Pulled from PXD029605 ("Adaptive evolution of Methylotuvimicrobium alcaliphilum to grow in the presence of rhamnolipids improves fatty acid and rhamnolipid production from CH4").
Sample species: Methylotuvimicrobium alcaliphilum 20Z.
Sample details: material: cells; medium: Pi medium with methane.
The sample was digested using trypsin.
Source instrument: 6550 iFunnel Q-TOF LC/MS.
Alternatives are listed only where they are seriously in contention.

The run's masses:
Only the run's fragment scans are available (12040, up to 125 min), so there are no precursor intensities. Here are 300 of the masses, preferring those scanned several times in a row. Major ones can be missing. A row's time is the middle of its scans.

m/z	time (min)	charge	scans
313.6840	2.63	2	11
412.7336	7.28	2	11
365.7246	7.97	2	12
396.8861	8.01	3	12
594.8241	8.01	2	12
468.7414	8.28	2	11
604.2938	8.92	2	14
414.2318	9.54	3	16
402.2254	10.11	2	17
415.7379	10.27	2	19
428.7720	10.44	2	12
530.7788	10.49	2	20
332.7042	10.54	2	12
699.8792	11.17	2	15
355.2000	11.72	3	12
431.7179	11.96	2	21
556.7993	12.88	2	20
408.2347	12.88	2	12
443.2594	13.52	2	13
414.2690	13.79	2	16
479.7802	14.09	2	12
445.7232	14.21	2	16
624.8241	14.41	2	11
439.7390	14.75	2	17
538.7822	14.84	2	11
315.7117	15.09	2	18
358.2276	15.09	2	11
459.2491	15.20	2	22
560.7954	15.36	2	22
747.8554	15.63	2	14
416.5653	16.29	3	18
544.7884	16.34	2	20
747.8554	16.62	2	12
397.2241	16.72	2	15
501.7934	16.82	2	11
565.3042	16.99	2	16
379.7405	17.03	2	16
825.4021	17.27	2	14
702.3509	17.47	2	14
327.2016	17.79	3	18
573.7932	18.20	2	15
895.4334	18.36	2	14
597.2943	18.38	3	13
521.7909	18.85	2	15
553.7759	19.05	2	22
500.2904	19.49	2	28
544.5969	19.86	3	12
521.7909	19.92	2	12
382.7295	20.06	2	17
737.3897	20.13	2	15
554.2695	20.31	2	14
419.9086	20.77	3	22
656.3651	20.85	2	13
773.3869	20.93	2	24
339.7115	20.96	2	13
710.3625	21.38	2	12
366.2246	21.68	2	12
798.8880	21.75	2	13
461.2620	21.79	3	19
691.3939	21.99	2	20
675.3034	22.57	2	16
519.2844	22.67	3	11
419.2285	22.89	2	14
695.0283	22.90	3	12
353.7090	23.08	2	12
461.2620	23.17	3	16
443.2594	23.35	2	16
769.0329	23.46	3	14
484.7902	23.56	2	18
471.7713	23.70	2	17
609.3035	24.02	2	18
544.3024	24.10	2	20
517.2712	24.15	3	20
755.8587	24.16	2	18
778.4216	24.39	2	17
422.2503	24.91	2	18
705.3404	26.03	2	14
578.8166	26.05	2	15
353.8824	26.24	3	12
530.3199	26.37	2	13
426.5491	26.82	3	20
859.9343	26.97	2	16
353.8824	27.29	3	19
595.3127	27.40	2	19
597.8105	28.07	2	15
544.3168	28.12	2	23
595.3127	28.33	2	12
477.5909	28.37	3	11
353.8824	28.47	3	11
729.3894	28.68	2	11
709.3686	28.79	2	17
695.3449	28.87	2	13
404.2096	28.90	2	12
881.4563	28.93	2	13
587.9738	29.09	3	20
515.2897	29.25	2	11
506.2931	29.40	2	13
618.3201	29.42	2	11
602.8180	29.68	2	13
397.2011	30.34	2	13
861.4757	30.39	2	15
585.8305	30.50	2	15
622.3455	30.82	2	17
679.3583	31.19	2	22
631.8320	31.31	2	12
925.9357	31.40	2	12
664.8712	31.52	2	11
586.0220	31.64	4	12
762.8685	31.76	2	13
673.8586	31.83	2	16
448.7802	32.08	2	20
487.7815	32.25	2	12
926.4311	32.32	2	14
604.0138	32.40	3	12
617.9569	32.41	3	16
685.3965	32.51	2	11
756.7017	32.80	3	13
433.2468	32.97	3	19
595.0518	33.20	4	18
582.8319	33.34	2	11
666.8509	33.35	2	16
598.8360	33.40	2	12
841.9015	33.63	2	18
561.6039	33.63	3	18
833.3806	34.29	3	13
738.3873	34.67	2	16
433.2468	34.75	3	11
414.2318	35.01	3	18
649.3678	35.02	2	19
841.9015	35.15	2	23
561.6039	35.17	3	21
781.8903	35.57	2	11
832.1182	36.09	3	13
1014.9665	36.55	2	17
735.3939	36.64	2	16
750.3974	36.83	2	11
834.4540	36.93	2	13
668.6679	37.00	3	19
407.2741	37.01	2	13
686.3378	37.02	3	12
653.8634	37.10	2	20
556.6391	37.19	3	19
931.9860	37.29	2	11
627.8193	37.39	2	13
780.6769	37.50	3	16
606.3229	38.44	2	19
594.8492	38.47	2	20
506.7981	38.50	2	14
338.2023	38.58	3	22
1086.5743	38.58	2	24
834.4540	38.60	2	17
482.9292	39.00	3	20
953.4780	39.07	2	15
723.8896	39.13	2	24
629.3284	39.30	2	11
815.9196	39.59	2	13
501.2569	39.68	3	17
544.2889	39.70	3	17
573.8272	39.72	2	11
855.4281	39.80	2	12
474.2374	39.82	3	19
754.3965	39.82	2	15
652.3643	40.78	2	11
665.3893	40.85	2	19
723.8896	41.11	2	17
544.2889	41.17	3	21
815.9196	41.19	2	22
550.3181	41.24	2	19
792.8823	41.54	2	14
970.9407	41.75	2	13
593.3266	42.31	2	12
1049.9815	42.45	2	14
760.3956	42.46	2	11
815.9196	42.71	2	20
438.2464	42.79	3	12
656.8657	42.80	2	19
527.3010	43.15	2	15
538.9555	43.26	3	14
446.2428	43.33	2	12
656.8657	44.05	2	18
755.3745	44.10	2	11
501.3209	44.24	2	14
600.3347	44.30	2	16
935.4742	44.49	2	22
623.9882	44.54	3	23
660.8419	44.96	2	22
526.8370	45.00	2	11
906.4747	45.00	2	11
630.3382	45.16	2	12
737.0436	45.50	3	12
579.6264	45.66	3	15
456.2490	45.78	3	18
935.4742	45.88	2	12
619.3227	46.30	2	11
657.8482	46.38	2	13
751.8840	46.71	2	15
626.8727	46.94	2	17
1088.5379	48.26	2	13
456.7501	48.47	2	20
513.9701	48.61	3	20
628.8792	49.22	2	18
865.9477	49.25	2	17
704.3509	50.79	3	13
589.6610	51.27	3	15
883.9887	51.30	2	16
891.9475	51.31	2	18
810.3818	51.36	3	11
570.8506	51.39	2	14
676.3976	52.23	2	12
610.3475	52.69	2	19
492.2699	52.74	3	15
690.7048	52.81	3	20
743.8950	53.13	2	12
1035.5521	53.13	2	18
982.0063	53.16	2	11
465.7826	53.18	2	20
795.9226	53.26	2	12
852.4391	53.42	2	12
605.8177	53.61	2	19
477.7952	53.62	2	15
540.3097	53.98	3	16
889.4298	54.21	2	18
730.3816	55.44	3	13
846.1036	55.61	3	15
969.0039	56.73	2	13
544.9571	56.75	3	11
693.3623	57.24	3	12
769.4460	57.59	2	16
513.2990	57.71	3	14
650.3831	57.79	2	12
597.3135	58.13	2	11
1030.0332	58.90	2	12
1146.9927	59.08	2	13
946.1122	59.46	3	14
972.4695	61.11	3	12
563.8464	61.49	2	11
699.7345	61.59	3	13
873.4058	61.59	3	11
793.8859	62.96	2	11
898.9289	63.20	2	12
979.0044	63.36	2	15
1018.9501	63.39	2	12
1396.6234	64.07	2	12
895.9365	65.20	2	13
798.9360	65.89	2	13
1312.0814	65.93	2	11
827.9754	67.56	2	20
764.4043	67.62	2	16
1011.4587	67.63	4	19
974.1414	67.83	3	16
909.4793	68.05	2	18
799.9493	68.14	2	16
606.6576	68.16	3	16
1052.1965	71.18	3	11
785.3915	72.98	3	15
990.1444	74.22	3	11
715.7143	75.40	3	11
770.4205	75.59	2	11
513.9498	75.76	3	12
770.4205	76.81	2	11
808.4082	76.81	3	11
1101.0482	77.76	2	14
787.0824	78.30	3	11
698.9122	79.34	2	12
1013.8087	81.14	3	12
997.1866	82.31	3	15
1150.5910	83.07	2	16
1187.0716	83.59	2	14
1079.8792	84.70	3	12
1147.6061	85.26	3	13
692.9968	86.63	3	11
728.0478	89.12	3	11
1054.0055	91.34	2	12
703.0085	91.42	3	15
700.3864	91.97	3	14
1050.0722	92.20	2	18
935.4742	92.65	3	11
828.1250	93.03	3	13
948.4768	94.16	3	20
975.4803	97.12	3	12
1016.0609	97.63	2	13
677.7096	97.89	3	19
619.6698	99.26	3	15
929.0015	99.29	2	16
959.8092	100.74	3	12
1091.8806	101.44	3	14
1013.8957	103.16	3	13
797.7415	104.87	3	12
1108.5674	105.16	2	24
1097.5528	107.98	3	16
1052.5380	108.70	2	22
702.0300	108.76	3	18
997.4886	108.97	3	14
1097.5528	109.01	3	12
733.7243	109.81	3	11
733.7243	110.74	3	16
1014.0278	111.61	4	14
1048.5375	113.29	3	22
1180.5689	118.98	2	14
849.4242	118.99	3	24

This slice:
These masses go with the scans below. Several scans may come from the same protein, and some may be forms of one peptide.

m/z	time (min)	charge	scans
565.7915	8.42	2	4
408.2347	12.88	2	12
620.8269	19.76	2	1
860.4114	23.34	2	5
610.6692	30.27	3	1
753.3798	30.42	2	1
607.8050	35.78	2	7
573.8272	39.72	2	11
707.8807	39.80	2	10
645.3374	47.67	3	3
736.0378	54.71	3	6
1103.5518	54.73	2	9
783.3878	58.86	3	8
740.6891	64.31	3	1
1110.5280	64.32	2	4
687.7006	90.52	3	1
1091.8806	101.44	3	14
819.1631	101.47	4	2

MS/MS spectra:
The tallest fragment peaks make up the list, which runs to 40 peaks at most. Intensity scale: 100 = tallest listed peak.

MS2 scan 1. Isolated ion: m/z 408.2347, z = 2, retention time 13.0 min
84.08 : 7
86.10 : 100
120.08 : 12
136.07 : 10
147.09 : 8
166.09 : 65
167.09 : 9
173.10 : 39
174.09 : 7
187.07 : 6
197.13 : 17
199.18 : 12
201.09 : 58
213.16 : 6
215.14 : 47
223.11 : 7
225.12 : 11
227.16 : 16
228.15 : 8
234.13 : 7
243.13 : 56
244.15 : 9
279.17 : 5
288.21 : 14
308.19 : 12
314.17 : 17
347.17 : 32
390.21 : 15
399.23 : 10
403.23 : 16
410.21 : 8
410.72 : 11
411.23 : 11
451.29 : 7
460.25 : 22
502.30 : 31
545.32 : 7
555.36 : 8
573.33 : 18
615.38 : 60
Hits:
1. AEIVDIR (fairly high)
From: Enolase (eno, G4SXV6)
Matched peaks: 86.10 immonium L/I, 615.38 y5, 201.09 b2, 243.13 internal-EI, 215.14 internal-EI-28, 502.30 y4, 314.17 b3, 403.23 y3, 288.21 y2, 308.19 y5^2, 225.12 internal-EI-18, 399.23 precursor-18^2, 213.16 internal-IV

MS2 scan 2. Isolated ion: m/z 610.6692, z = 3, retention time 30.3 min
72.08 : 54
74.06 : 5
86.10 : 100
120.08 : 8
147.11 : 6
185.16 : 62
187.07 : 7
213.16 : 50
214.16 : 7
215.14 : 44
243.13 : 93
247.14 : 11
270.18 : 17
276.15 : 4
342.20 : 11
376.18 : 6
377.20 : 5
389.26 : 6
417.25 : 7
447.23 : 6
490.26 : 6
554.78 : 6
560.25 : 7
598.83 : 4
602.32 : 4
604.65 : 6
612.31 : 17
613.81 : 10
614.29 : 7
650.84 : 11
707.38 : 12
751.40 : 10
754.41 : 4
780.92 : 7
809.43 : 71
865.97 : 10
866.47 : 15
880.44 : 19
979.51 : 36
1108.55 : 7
Hits:
1. VLGFIGGTSDKPAPITEK (fairly high)
From: Transcription termination/antitermination protein NusG (nusG, G4STM7)
Matched peaks: 86.10 immonium L/I, 809.43 y16^2, 185.16 a2, 72.08 immonium V, 213.16 b2, 215.14 internal-IT, 270.18 b3, 866.47 y17^2 13C, 707.38 y14^2, 650.84 y13^2, 865.97 y17^2, 613.81 y12-17^2, 120.08 immonium F, 417.25 b4, 780.92 y15^2, 389.26 a4, 147.11 y1, 377.20 y3, 74.06 y1^2, 276.15 y2
Probably co-isolated: IEVEDSVFGVK/2 at m/z 611.33, with 243.13 b2, 342.20 b3, 751.40 y7, 880.44 y8, 979.51 y9, 1108.55 y10

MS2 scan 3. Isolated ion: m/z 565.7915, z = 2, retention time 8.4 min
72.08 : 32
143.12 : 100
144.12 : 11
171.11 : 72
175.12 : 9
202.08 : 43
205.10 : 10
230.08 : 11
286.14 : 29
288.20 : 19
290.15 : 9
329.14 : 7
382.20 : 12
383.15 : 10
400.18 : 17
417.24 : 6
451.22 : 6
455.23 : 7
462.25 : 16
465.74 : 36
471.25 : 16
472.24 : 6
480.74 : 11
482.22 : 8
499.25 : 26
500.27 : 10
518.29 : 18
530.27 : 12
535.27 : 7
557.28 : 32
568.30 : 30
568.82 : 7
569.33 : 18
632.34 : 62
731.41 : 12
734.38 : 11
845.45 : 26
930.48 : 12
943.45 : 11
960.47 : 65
Hits:
1. AVDNVNTEIR (high)
From: Enolase (eno, G4SXV6)
Matched peaks: 143.12 a2, 171.11 b2, 960.47 y8, 632.34 y5, 202.08 internal-DN-28, 72.08 immonium V, 557.28 precursor-17^2, 286.14 b3, 845.45 y7, 499.25 b5, 288.20 y2, 518.29 y4, 400.18 b4, 471.25 a5, 731.41 y6, 530.27 y9^2, 480.74 y8^2, 230.08 internal-DN, 943.45 y8-17, 383.15 b4-17, 175.12 y1, 482.22 b5-17, 329.14 internal-VDN, 417.24 y3

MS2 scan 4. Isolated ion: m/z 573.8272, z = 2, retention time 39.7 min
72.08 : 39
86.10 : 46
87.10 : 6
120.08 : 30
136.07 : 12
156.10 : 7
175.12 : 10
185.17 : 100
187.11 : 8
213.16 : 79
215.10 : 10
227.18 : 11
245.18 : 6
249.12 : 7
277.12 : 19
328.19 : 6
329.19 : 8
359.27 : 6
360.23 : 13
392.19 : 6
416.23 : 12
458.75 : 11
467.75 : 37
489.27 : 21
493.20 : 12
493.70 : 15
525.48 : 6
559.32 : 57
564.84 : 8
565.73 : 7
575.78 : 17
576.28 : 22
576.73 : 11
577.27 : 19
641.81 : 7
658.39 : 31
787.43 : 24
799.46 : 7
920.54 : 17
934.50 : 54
Hits:
1. VLFEVGEVVR (high)
From: Transcription termination/antitermination protein NusG (nusG, G4STM7)
Matched peaks: 185.17 a2, 213.16 b2, 559.32 y5, 934.50 y8, 86.10 immonium L/I, 72.08 immonium V, 467.75 y8^2, 658.39 y6, 120.08 immonium F, 787.43 y7, 489.27 b4, 277.12 internal-FE, 360.23 b3, 458.75 y8-18^2, 175.12 y1, 87.10 immonium L/I 13C, 328.19 internal-EVV

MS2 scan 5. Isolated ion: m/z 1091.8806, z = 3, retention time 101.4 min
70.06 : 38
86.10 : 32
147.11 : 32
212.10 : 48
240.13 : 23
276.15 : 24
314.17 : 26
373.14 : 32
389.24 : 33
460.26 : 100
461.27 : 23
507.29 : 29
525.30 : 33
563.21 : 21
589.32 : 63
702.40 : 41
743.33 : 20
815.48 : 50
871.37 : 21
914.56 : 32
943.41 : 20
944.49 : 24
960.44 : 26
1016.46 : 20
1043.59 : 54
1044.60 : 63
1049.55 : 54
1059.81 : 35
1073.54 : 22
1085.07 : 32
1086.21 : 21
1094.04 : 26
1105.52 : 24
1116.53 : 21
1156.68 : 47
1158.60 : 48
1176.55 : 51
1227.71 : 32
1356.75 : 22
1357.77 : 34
Hits:
1. GLATTVGDEGGFAPNLSSNEEAIEVILEAIEK (fairly high)
From: Enolase (eno, G4SXV6)
Matched peaks: 589.32 y5, 1044.60 y9 13C, 1049.55 y19^2, 1043.59 y9, 1176.55 b13, 815.48 y7, 1158.60 y21^2, 1156.68 y10, 702.40 y6, 70.06 immonium P, 1357.77 y12 13C, 389.24 y3, 525.30 b6-18, 147.11 y1, 914.56 y8, 86.10 immonium L/I, 1085.07 y20^2, 1227.71 y11, 314.17 internal-EAI, 1105.52 b12, 276.15 y2, 1356.75 y12, 1086.21 precursor-17^3

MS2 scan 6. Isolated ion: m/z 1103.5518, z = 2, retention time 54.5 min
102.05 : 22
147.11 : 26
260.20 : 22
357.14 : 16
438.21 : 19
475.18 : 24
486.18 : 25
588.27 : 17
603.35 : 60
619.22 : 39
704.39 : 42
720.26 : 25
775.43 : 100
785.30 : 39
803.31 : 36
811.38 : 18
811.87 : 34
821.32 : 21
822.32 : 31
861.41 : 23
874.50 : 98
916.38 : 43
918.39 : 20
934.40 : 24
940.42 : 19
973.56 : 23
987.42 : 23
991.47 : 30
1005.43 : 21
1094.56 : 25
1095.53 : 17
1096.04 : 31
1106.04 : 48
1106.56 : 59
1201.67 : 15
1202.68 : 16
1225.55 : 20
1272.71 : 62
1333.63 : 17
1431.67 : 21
Hits:
1. SGETEDTTIADLVVATGTGQIK (high)
From: Enolase (eno, G4SXV6)
Matched peaks: 775.43 y8, 874.50 y9, 1272.71 y13, 603.35 y6, 916.38 b9-18, 704.39 y7, 619.22 b6, 803.31 b8-18, 147.11 y1, 720.26 b7, 486.18 b5-18, 1094.56 precursor-18^2, 934.40 b9, 973.56 y10, 987.42 b10-18, 260.20 y2, 102.05 immonium E, 821.32 b8, 1431.67 b14, 1005.43 b10, 357.14 b4-18, 1202.68 y12 13C, 1201.67 y12

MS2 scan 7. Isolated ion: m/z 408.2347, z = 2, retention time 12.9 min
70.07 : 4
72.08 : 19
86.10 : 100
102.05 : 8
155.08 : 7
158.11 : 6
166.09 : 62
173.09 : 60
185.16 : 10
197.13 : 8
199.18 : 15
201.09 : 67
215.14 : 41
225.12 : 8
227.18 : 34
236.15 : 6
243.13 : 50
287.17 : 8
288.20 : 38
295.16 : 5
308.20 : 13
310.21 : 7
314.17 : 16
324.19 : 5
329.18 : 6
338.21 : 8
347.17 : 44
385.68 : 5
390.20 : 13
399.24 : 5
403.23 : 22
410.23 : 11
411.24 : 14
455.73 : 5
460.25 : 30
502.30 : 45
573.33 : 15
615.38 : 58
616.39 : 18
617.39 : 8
The same precursor as scan 1 and at about the same time. Recurring here: that scan's b2, b3, y2, y3, y4, y5 and y5^2.
Hits:
1. AEIVDIR (high)
From: Enolase (eno, G4SXV6)
Matched peaks: 86.10 immonium L/I, 201.09 b2, 173.09 a2, 615.38 y5, 243.13 internal-EI, 502.30 y4, 215.14 internal-EI-28, 288.20 y2, 403.23 y3, 72.08 immonium V, 314.17 b3, 308.20 y5^2, 102.05 immonium E, 225.12 internal-EI-18

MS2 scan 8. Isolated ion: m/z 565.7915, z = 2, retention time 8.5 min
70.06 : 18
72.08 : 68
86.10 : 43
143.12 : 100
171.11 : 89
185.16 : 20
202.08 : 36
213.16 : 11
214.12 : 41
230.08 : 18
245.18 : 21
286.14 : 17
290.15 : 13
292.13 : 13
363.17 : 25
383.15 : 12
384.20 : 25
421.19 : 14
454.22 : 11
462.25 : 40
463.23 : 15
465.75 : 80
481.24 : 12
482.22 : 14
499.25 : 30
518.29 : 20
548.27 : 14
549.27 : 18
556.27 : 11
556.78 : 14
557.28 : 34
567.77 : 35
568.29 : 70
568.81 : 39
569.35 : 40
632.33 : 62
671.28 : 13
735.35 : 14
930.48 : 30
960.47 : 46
Same precursor as scan 3 and at about the same time. Shared peaks include scan 3's b2, b3, b5, y4, y5 and y8.
Hits:
1. AVDNVNTEIR (fairly high)
From: Enolase (eno, G4SXV6)
Matched peaks: 143.12 a2, 171.11 b2, 72.08 immonium V, 632.33 y5, 960.47 y8, 86.10 immonium L/I, 214.12 internal-NV, 202.08 internal-DN-28, 557.28 precursor-17^2, 499.25 b5, 518.29 y4, 230.08 internal-DN, 286.14 b3, 556.78 precursor-18^2, 481.24 b5-18, 383.15 b4-17

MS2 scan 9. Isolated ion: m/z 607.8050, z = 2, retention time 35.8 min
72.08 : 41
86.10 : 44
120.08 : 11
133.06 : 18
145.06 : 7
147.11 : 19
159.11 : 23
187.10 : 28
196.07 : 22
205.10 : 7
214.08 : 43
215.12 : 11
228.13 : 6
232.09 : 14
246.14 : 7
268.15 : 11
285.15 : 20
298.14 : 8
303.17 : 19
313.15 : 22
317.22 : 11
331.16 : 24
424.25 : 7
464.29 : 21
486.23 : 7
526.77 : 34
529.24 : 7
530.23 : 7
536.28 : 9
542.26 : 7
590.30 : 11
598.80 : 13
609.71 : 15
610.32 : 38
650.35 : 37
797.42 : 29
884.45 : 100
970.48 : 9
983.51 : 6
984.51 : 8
Hits:
1. GSSVSFGEFGLK (high)
From: Large ribosomal subunit protein uL16 (rplP, G4STL1)
Matched peaks: 884.45 y8, 86.10 immonium L/I, 214.08 b3-18, 72.08 immonium V, 650.35 y6, 526.77 y10-18^2, 797.42 y7, 331.16 b4, 313.15 b4-18, 464.29 y4, 147.11 y1, 303.17 a4, 232.09 b3, 598.80 precursor-18^2, 120.08 immonium F, 317.22 y3, 984.51 y9 13C, 145.06 b2, 205.10 internal-FG, 983.51 y9

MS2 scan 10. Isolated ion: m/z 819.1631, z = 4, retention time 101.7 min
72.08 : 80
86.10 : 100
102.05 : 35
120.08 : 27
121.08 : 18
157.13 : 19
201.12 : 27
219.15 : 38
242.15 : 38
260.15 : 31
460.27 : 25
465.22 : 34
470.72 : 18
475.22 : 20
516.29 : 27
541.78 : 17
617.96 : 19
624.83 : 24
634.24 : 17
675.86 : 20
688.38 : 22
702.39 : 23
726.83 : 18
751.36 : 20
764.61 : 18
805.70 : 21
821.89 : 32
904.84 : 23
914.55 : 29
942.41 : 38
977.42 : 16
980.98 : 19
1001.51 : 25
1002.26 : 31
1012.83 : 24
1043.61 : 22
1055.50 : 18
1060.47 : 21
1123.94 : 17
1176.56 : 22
Same neutral mass as scan 5, in a different charge state and at about the same time. Shared peaks include scan 5's b13, y6, y8 and y9.
Hits:
1. GLATTVGDEGGFAPNLSSNEEAIEVILEAIEK (low)
From: Enolase (eno, G4SXV6), if the peptide is right
Matched peaks: 86.10 immonium L/I, 72.08 immonium V, 242.15 b3, 102.05 immonium E, 914.55 y8, 120.08 immonium F, 460.27 y4, 702.39 y6, 1176.56 b13, 1043.61 y9

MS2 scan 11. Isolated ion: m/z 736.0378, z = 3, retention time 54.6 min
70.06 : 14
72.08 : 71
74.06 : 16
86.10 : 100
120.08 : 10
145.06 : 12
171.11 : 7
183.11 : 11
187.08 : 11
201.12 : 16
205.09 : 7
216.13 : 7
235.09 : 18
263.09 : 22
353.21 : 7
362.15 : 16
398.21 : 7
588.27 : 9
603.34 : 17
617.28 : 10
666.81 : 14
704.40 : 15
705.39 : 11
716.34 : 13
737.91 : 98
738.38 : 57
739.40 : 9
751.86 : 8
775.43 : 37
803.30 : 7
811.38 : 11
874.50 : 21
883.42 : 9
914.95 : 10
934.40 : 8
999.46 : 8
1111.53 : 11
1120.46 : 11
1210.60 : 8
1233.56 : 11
Same neutral mass as scan 6, in a different charge state and at about the same time. Recurring here: that scan's b9, y6, y7, y8 and y9.
Hits:
1. SGETEDTTIADLVVATGTGQIK (fairly high)
From: Enolase (eno, G4SXV6)
Matched peaks: 86.10 immonium L/I, 72.08 immonium V, 775.43 y8, 874.50 y9, 603.34 y6, 74.06 y1^2, 704.40 y7, 145.06 b2, 1120.46 b11, 1233.56 b12, 934.40 b9, 171.11 internal-VA, 803.30 b8-18

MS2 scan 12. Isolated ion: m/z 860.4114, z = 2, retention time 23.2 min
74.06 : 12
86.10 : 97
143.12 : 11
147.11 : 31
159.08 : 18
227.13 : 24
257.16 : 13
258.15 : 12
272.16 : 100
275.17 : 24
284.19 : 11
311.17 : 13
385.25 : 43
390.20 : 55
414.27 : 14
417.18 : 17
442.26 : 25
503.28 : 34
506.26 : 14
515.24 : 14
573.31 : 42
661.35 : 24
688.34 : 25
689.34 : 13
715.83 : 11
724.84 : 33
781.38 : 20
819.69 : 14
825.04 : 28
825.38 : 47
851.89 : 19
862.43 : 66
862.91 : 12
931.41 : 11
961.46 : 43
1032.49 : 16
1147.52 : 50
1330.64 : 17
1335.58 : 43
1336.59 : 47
Hits:
1. SAILGMDAGDQSAIDQK (high)
From: Enolase (eno, G4SXV6)
Matched peaks: 272.16 b3, 86.10 immonium L/I, 390.20 y3, 1147.52 y11, 1336.59 y13 13C, 385.25 b4, 1335.58 y13, 961.46 y9, 573.31 b6, 503.28 y4, 724.84 y14^2, 147.11 y1, 688.34 b7, 442.26 b5, 661.35 y6, 275.17 y2, 781.38 y15^2, 851.89 precursor-17^2, 159.08 b2, 417.18 internal-LGMD, 1330.64 b14, 1032.49 y10, 414.27 a5, 257.16 y2-18, 258.15 y2-17, 715.83 y14-18^2, 284.19 internal-ILG, 931.41 b10

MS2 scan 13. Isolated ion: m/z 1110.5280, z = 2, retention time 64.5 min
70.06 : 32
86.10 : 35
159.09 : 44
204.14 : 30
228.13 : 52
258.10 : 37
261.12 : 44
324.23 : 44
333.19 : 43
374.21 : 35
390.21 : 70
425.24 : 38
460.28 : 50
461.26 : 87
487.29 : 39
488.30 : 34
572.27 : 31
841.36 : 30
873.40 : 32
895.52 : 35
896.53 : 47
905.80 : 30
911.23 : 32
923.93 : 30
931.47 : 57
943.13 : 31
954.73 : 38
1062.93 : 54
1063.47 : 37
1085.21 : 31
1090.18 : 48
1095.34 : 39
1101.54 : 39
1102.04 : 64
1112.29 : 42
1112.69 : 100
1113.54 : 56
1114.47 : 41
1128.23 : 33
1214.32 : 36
Hits:
1. YPIISIEDGLDQNDWAGWK (fairly high)
From: Enolase (eno, G4SXV6)
Matched peaks: 390.21 y3, 931.47 b8, 324.23 internal-PII, 159.09 immonium W, 261.12 b2, 333.19 y2, 487.29 b4, 374.21 b3, 86.10 immonium L/I, 70.06 immonium P, 923.93 y16^2

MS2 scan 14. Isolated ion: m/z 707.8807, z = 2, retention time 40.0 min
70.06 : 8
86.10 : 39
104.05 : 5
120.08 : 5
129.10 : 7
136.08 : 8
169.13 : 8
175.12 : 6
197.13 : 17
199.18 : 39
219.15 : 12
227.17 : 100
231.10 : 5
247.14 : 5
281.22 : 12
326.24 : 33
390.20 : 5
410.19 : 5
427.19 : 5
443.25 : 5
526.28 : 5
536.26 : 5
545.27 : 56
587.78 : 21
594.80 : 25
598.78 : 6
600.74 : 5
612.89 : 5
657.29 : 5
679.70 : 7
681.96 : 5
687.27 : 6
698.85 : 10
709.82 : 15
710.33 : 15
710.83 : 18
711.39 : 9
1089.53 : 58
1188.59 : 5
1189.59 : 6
Hits:
1. ILVPTEEVVEMR (fairly high)
From: Transcription termination/antitermination protein NusG (nusG, G4STM7)
Matched peaks: 227.17 b2, 1089.53 y9, 545.27 y9^2, 199.18 a2, 86.10 immonium L/I, 326.24 b3, 594.80 y10^2, 197.13 internal-VP, 70.06 immonium P, 169.13 internal-VP-28, 175.12 y1, 1189.59 y10 13C, 1188.59 y10, 104.05 immonium M, 231.10 internal-TE, 536.26 y9-18^2

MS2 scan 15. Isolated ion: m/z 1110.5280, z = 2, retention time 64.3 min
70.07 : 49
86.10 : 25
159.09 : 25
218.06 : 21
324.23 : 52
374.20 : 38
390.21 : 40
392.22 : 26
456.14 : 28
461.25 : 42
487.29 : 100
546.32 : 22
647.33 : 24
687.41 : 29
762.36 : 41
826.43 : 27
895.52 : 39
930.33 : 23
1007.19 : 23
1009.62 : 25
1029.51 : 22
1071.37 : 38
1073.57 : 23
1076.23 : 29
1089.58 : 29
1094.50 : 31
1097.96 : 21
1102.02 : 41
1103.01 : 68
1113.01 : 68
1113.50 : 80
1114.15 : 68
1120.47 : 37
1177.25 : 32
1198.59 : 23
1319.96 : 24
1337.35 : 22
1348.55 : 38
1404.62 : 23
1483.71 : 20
The same precursor as scan 13 and at about the same time. The peaks in common include scan 13's b3, b4 and y3.
Hits:
1. YPIISIEDGLDQNDWAGWK (fairly high)
From: Enolase (eno, G4SXV6)
Matched peaks: 487.29 b4, 324.23 internal-PII, 70.07 immonium P, 461.25 y4, 1102.02 precursor-17^2, 762.36 y6, 390.21 y3, 374.20 b3, 687.41 b6, 86.10 immonium L/I, 159.09 immonium W, 647.33 y5, 1404.62 y12, 1198.59 b11-18

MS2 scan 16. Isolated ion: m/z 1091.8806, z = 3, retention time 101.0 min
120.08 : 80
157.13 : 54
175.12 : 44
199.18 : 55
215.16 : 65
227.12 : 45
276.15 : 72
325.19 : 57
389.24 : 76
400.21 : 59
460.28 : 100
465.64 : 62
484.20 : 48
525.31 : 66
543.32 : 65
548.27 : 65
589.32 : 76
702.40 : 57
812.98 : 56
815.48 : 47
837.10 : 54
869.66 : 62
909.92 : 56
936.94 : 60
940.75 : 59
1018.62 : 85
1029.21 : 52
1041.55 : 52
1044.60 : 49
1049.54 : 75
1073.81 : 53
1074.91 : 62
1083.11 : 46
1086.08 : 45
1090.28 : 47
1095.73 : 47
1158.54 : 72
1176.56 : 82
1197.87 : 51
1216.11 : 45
Same precursor as scan 5 and at about the same time. Recurring here: scan 5's b13, y2, y3, y5, y6, y7 and y19^2.
Hits:
1. GLATTVGDEGGFAPNLSSNEEAIEVILEAIEK (fairly high)
From: Enolase (eno, G4SXV6)
Matched peaks: 460.28 y4, 1176.56 b13, 120.08 immonium F, 589.32 y5, 389.24 y3, 1049.54 y19^2, 1158.54 b13-18, 276.15 y2, 525.31 b6-18, 543.32 b6, 325.19 b4-18, 702.40 y6, 815.48 y7

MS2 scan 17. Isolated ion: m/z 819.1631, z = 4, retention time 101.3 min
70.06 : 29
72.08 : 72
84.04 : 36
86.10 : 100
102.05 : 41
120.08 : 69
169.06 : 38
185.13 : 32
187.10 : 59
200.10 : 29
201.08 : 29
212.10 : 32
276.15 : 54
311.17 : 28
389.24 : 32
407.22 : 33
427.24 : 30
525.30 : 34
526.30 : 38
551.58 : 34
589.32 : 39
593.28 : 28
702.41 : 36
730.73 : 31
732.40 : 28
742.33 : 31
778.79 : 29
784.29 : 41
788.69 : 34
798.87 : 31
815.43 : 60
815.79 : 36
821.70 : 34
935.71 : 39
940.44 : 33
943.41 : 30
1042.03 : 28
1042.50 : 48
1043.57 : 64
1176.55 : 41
The same neutral mass as scan 5, at another charge and at about the same time. The peaks in common include scan 5's b13, y2, y3, y5 and y6.
Hits:
1. GLATTVGDEGGFAPNLSSNEEAIEVILEAIEK (low)
From: Enolase (eno, G4SXV6), if the peptide is right
Matched peaks: 86.10 immonium L/I, 72.08 immonium V, 120.08 immonium F, 276.15 y2, 1176.55 b13, 102.05 immonium E, 589.32 y5, 702.41 y6, 84.04 immonium E-18, 525.30 b6-18, 940.44 b11-18, 389.24 y3, 70.06 immonium P

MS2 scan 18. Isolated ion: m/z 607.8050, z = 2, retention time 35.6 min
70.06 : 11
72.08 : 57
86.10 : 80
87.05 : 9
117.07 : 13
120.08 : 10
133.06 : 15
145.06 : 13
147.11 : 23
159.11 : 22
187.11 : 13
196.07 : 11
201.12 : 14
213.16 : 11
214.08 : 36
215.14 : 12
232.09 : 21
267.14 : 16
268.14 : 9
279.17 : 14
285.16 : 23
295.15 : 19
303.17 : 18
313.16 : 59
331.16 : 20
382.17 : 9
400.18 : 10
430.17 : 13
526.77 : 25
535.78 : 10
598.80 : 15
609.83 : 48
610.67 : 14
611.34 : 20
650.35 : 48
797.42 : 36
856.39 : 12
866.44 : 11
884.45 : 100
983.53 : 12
Same precursor as scan 9 and at about the same time. Recurring here: scan 9's b2, b3, b4, y1, y6, y7, y8 and y9.
Hits:
1. GSSVSFGEFGLK (high)
From: Large ribosomal subunit protein uL16 (rplP, G4STL1)
Matched peaks: 884.45 y8, 86.10 immonium L/I, 72.08 immonium V, 650.35 y6, 214.08 b3-18, 797.42 y7, 526.77 y10-18^2, 147.11 y1, 159.11 internal-SV-28, 232.09 b3, 331.16 b4, 303.17 a4, 598.80 precursor-18^2, 117.07 a2, 187.11 internal-SV, 145.06 b2, 983.53 y9, 866.44 y8-18, 120.08 immonium F, 535.78 y10^2, 400.18 b5-18

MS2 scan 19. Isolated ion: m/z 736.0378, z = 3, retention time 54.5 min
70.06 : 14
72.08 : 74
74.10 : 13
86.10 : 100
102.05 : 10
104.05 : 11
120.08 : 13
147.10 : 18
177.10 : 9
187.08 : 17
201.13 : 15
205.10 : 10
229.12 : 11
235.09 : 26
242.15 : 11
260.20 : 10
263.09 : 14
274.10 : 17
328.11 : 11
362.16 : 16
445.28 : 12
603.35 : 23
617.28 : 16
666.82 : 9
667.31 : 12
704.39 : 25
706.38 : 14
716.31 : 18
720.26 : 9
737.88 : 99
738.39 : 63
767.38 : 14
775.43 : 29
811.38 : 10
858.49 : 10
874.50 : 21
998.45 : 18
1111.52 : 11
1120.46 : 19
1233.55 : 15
The same precursor as scan 11 and at about the same time. Shared peaks include that scan's b11, b12, y6, y7, y8 and y9.
Hits:
1. SGETEDTTIADLVVATGTGQIK (fairly high)
From: Enolase (eno, G4SXV6)
Matched peaks: 86.10 immonium L/I, 72.08 immonium V, 775.43 y8, 704.39 y7, 603.35 y6, 874.50 y9, 1120.46 b11, 274.10 b3, 1233.55 b12, 445.28 y4, 229.12 internal-DL, 102.05 immonium E, 260.20 y2, 720.26 b7

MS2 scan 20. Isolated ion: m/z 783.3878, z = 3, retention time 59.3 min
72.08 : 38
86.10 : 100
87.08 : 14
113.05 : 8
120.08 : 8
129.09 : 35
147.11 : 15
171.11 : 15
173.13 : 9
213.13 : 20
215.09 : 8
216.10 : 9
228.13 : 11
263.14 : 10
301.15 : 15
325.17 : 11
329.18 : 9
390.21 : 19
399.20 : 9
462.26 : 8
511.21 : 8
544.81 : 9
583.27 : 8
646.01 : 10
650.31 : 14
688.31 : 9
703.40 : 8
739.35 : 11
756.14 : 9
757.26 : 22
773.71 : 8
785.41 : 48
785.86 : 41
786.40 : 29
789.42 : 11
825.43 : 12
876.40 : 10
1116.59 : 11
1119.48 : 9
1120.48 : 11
Hits:
1. KYPIISIEDGLDQNDWAGWK (fairly high)
From: Enolase (eno, G4SXV6)
Matched peaks: 86.10 immonium L/I, 390.21 y3, 147.11 y1, 1120.48 y9 13C, 1116.59 b10, 876.40 y7, 1119.48 y9

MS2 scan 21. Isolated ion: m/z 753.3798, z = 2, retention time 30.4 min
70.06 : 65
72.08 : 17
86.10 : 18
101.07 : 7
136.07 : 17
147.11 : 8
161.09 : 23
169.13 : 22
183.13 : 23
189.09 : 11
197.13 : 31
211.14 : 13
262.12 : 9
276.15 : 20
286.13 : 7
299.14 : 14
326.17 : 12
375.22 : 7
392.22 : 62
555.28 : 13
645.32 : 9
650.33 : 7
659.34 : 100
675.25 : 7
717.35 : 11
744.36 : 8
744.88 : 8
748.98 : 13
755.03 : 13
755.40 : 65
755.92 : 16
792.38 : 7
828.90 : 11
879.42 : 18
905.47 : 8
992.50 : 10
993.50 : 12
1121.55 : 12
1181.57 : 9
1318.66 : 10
Hits:
1. STPVELDFNQVEK (fairly high)
From: Transcription termination/antitermination protein NusG (nusG, G4STM7)
Matched peaks: 659.34 y11^2, 70.06 immonium P, 197.13 internal-PV, 161.09 a2, 169.13 internal-PV-28, 276.15 y2, 86.10 immonium L/I, 879.42 y7, 72.08 immonium V, 1121.55 y9, 993.50 y8 13C, 189.09 b2, 992.50 y8, 147.11 y1, 744.36 precursor-18^2, 375.22 y3, 650.33 y11-18^2, 286.13 b3, 101.07 immonium Q

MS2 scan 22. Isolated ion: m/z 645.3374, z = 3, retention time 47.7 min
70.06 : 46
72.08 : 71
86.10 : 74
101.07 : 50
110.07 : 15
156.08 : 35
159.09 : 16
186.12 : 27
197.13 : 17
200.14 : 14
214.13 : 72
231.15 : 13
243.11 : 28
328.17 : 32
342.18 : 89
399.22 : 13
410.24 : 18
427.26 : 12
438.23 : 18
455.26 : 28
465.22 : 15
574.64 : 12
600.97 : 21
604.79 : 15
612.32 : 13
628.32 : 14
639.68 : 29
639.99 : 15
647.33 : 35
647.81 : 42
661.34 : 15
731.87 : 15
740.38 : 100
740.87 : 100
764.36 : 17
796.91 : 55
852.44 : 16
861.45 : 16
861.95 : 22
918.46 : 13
Hits:
1. VNQIGTLTETLDAIHTAH (fairly high)
From: Enolase (eno, G4SXV6)
Matched peaks: 740.87 y14^2 13C, 740.38 y14^2, 342.18 b3, 86.10 immonium L/I, 72.08 immonium V, 796.91 y15^2, 101.07 immonium Q, 156.08 y1, 243.11 internal-NQ, 455.26 b4, 186.12 a2, 438.23 b4-17, 764.36 y7, 852.44 y16-17^2, 465.22 y4, 604.79 y11^2, 110.07 immonium H, 661.34 y12^2, 427.26 a4

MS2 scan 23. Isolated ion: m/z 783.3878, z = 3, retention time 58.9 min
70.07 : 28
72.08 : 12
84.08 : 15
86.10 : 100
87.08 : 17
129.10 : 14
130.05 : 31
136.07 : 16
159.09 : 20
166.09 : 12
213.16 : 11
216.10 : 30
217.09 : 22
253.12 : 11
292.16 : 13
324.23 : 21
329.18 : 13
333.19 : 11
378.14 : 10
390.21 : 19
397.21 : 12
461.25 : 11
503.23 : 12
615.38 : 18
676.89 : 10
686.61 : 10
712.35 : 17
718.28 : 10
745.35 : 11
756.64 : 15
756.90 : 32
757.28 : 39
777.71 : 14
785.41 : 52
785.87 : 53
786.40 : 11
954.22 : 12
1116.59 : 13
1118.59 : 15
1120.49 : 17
Against scan 13, the neutral mass is about 128.10 Da heavier. Shared peaks include scan 13's y2 and y3. Moved by the same mass: scan 13's b4 to 615.38 (b5 here).
Hits:
1. KYPIISIEDGLDQNDWAGWK (fairly high)
From: Enolase (eno, G4SXV6)
Matched peaks: 86.10 immonium L/I, 70.07 immonium P, 324.23 internal-PII, 159.09 immonium W, 390.21 y3, 615.38 b5, 136.07 immonium Y, 129.10 y1-18, 777.71 precursor-17^3, 1116.59 b10, 292.16 b2, 333.19 y2, 461.25 y4

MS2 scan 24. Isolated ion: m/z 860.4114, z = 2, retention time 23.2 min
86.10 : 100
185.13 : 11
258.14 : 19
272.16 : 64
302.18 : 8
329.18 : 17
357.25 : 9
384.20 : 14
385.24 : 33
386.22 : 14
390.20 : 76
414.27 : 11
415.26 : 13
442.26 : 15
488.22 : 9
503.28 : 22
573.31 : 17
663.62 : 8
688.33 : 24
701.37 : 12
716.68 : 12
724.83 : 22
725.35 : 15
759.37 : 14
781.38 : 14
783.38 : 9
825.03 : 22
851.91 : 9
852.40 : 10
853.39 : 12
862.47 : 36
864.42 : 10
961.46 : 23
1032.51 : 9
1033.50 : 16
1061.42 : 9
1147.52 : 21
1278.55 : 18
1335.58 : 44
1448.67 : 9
Same precursor as scan 12 and at about the same time. Shared peaks include scan 12's y3, y4, y9, y10, y11, y13, y14^2 and y15^2.
Hits:
1. SAILGMDAGDQSAIDQK (high)
From: Enolase (eno, G4SXV6)
Matched peaks: 86.10 immonium L/I, 390.20 y3, 272.16 b3, 1335.58 y13, 385.24 b4, 688.33 b7, 961.46 y9, 724.83 y14^2, 503.28 y4, 1147.52 y11, 258.14 y2-17, 1278.55 y12, 573.31 b6, 442.26 b5, 759.37 b8, 781.38 y15^2, 185.13 internal-AI, 1448.67 y14, 1032.51 y10, 357.25 a4

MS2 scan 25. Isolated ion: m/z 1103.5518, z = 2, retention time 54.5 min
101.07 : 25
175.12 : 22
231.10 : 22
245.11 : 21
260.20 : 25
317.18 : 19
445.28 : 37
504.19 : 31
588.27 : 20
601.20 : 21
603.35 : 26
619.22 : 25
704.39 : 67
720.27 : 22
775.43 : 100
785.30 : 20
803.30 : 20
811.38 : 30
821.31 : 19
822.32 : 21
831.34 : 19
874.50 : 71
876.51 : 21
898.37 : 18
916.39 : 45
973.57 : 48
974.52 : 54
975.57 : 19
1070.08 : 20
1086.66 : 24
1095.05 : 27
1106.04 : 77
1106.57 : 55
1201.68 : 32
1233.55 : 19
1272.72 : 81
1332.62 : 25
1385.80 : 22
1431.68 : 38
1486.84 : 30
The same precursor as scan 6 and at about the same time. The peaks in common include scan 6's y2, y6, y7, y8, y9, y10, y12 and y13.
Hits:
1. SGETEDTTIADLVVATGTGQIK (high)
From: Enolase (eno, G4SXV6)
Matched peaks: 775.43 y8, 1272.72 y13, 874.50 y9, 704.39 y7, 973.57 y10, 916.39 b9-18, 1431.68 b14, 445.28 y4, 1201.68 y12, 504.19 b5, 1486.84 y15, 1095.05 precursor-17^2, 603.35 y6, 260.20 y2, 1332.62 b13, 619.22 b6, 1086.66 y11, 231.10 internal-ET, 1385.80 y14, 720.27 b7, 601.20 b6-18, 803.30 b8-18, 821.31 b8, 1233.55 b12

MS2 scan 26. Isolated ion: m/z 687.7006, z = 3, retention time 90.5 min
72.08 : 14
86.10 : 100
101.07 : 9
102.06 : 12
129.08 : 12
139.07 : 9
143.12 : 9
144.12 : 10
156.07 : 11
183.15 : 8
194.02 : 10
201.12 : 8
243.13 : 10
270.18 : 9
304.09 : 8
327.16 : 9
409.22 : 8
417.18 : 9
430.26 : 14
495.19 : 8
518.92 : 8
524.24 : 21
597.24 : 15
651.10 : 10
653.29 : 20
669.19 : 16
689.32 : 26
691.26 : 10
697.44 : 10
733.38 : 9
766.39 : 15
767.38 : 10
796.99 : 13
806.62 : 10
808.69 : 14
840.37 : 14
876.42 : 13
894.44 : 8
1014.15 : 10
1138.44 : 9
Hits:
1. AVVNFAPILLEQIEDYAR (fairly high)
From: Alpha-mannosidosis/Glycoside hydrolase, family 57 (manB, G4SVT2)
Matched peaks: 86.10 immonium L/I, 524.24 y4, 653.29 y5, 766.39 y6, 72.08 immonium V, 876.42 y7-18, 102.06 immonium E, 270.18 b3, 143.12 a2, 894.44 y7, 409.22 y3

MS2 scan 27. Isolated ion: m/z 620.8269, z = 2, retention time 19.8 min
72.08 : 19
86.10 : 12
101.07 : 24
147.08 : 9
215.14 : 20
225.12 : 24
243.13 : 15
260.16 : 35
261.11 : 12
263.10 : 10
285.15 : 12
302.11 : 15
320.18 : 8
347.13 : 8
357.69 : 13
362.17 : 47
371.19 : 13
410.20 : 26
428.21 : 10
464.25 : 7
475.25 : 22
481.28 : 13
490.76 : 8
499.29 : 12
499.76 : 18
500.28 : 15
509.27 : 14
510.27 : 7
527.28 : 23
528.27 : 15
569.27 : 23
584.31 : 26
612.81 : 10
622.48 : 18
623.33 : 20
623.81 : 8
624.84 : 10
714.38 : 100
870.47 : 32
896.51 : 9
Hits:
1. EIQGVPEELAR (medium)
From: Large ribosomal subunit protein uL16 (rplP, G4STL1), if the peptide is right
Matched peaks: 714.38 y6, 870.47 y8, 410.20 b4-18, 225.12 b2-18, 101.07 immonium Q, 527.28 b5, 215.14 a2, 72.08 immonium V, 499.76 y9^2, 243.13 b2, 509.27 b5-18, 357.69 y6^2, 371.19 b3, 285.15 internal-QGV, 499.29 a5, 86.10 immonium L/I, 428.21 b4, 490.76 y9-18^2

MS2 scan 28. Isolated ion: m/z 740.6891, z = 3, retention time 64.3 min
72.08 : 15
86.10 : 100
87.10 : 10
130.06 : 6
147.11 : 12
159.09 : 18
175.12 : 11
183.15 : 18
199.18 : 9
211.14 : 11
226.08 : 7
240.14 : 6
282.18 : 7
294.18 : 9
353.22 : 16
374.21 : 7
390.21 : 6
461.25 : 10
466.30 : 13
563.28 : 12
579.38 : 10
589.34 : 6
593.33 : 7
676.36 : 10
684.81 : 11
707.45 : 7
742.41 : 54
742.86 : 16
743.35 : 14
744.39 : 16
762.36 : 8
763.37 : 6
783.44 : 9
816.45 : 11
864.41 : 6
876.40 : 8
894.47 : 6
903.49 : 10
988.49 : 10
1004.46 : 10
The same neutral mass as scan 15, in a different charge state and at about the same time. Shared peaks include scan 15's b3, y3, y4 and y6.
Hits:
1. YPIISIEDGLDQNDWAGWK (high)
From: Enolase (eno, G4SXV6)
Matched peaks: 86.10 immonium L/I, 159.09 immonium W, 147.11 y1, 816.45 b7, 988.49 b9, 87.10 immonium L/I 13C, 1004.46 y8, 461.25 y4, 762.36 y6, 876.40 y7, 374.21 b3, 390.21 y3
Probably co-isolated: IPAALIGAVLPGDFK/2 at m/z 741.43, with 211.14 b2, 282.18 b3, 294.18 y2, 353.22 b4, 466.30 b5, 563.28 y5, 579.38 b6, 707.45 b8, 903.49 y9

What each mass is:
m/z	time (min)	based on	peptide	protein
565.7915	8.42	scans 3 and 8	AVDNVNTEIR	eno
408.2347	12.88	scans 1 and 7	AEIVDIR	eno
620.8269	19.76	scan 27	EIQGVPEELAR (uncertain)	rplP, if the peptide is right
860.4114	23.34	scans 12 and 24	SAILGMDAGDQSAIDQK	eno
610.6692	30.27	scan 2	VLGFIGGTSDKPAPITEK	nusG
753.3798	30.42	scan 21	STPVELDFNQVEK	nusG
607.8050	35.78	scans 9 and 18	GSSVSFGEFGLK	rplP
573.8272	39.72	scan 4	VLFEVGEVVR	nusG
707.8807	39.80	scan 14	ILVPTEEVVEMR	nusG
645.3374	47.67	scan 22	VNQIGTLTETLDAIHTAH	eno
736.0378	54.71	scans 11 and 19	SGETEDTTIADLVVATGTGQIK	eno
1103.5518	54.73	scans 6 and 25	SGETEDTTIADLVVATGTGQIK	eno
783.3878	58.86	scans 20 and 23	KYPIISIEDGLDQNDWAGWK	eno
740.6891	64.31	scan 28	YPIISIEDGLDQNDWAGWK	eno
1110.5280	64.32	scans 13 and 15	YPIISIEDGLDQNDWAGWK	eno
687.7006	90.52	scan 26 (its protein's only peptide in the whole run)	AVVNFAPILLEQIEDYAR	manB (rests on one peptide)
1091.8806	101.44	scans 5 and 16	GLATTVGDEGGFAPNLSSNEEAIEVILEAIEK	eno
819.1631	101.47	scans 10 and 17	GLATTVGDEGGFAPNLSSNEEAIEVILEAIEK (uncertain)	eno, if the peptide is right

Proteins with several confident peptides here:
- Scans 1, 3, 5, 6, 7, 8, 11, 12, 13, 15, 16, 19, 20, 22, 23, 24, 25 and 28: 8 peptides of Enolase (eno, G4SXV6). These scans cover residues 2-8, 67-93, 197-228, 278-297, 338-355 and 367-388 of its 426 residues. Scans 10 and 17 may belong here too.
- Scans 2, 4, 14 and 21: 4 peptides of Transcription termination/antitermination protein NusG (nusG, G4STM7). These scans cover residues 38-49, 85-102, 122-131 and 164-176 of its 177 residues.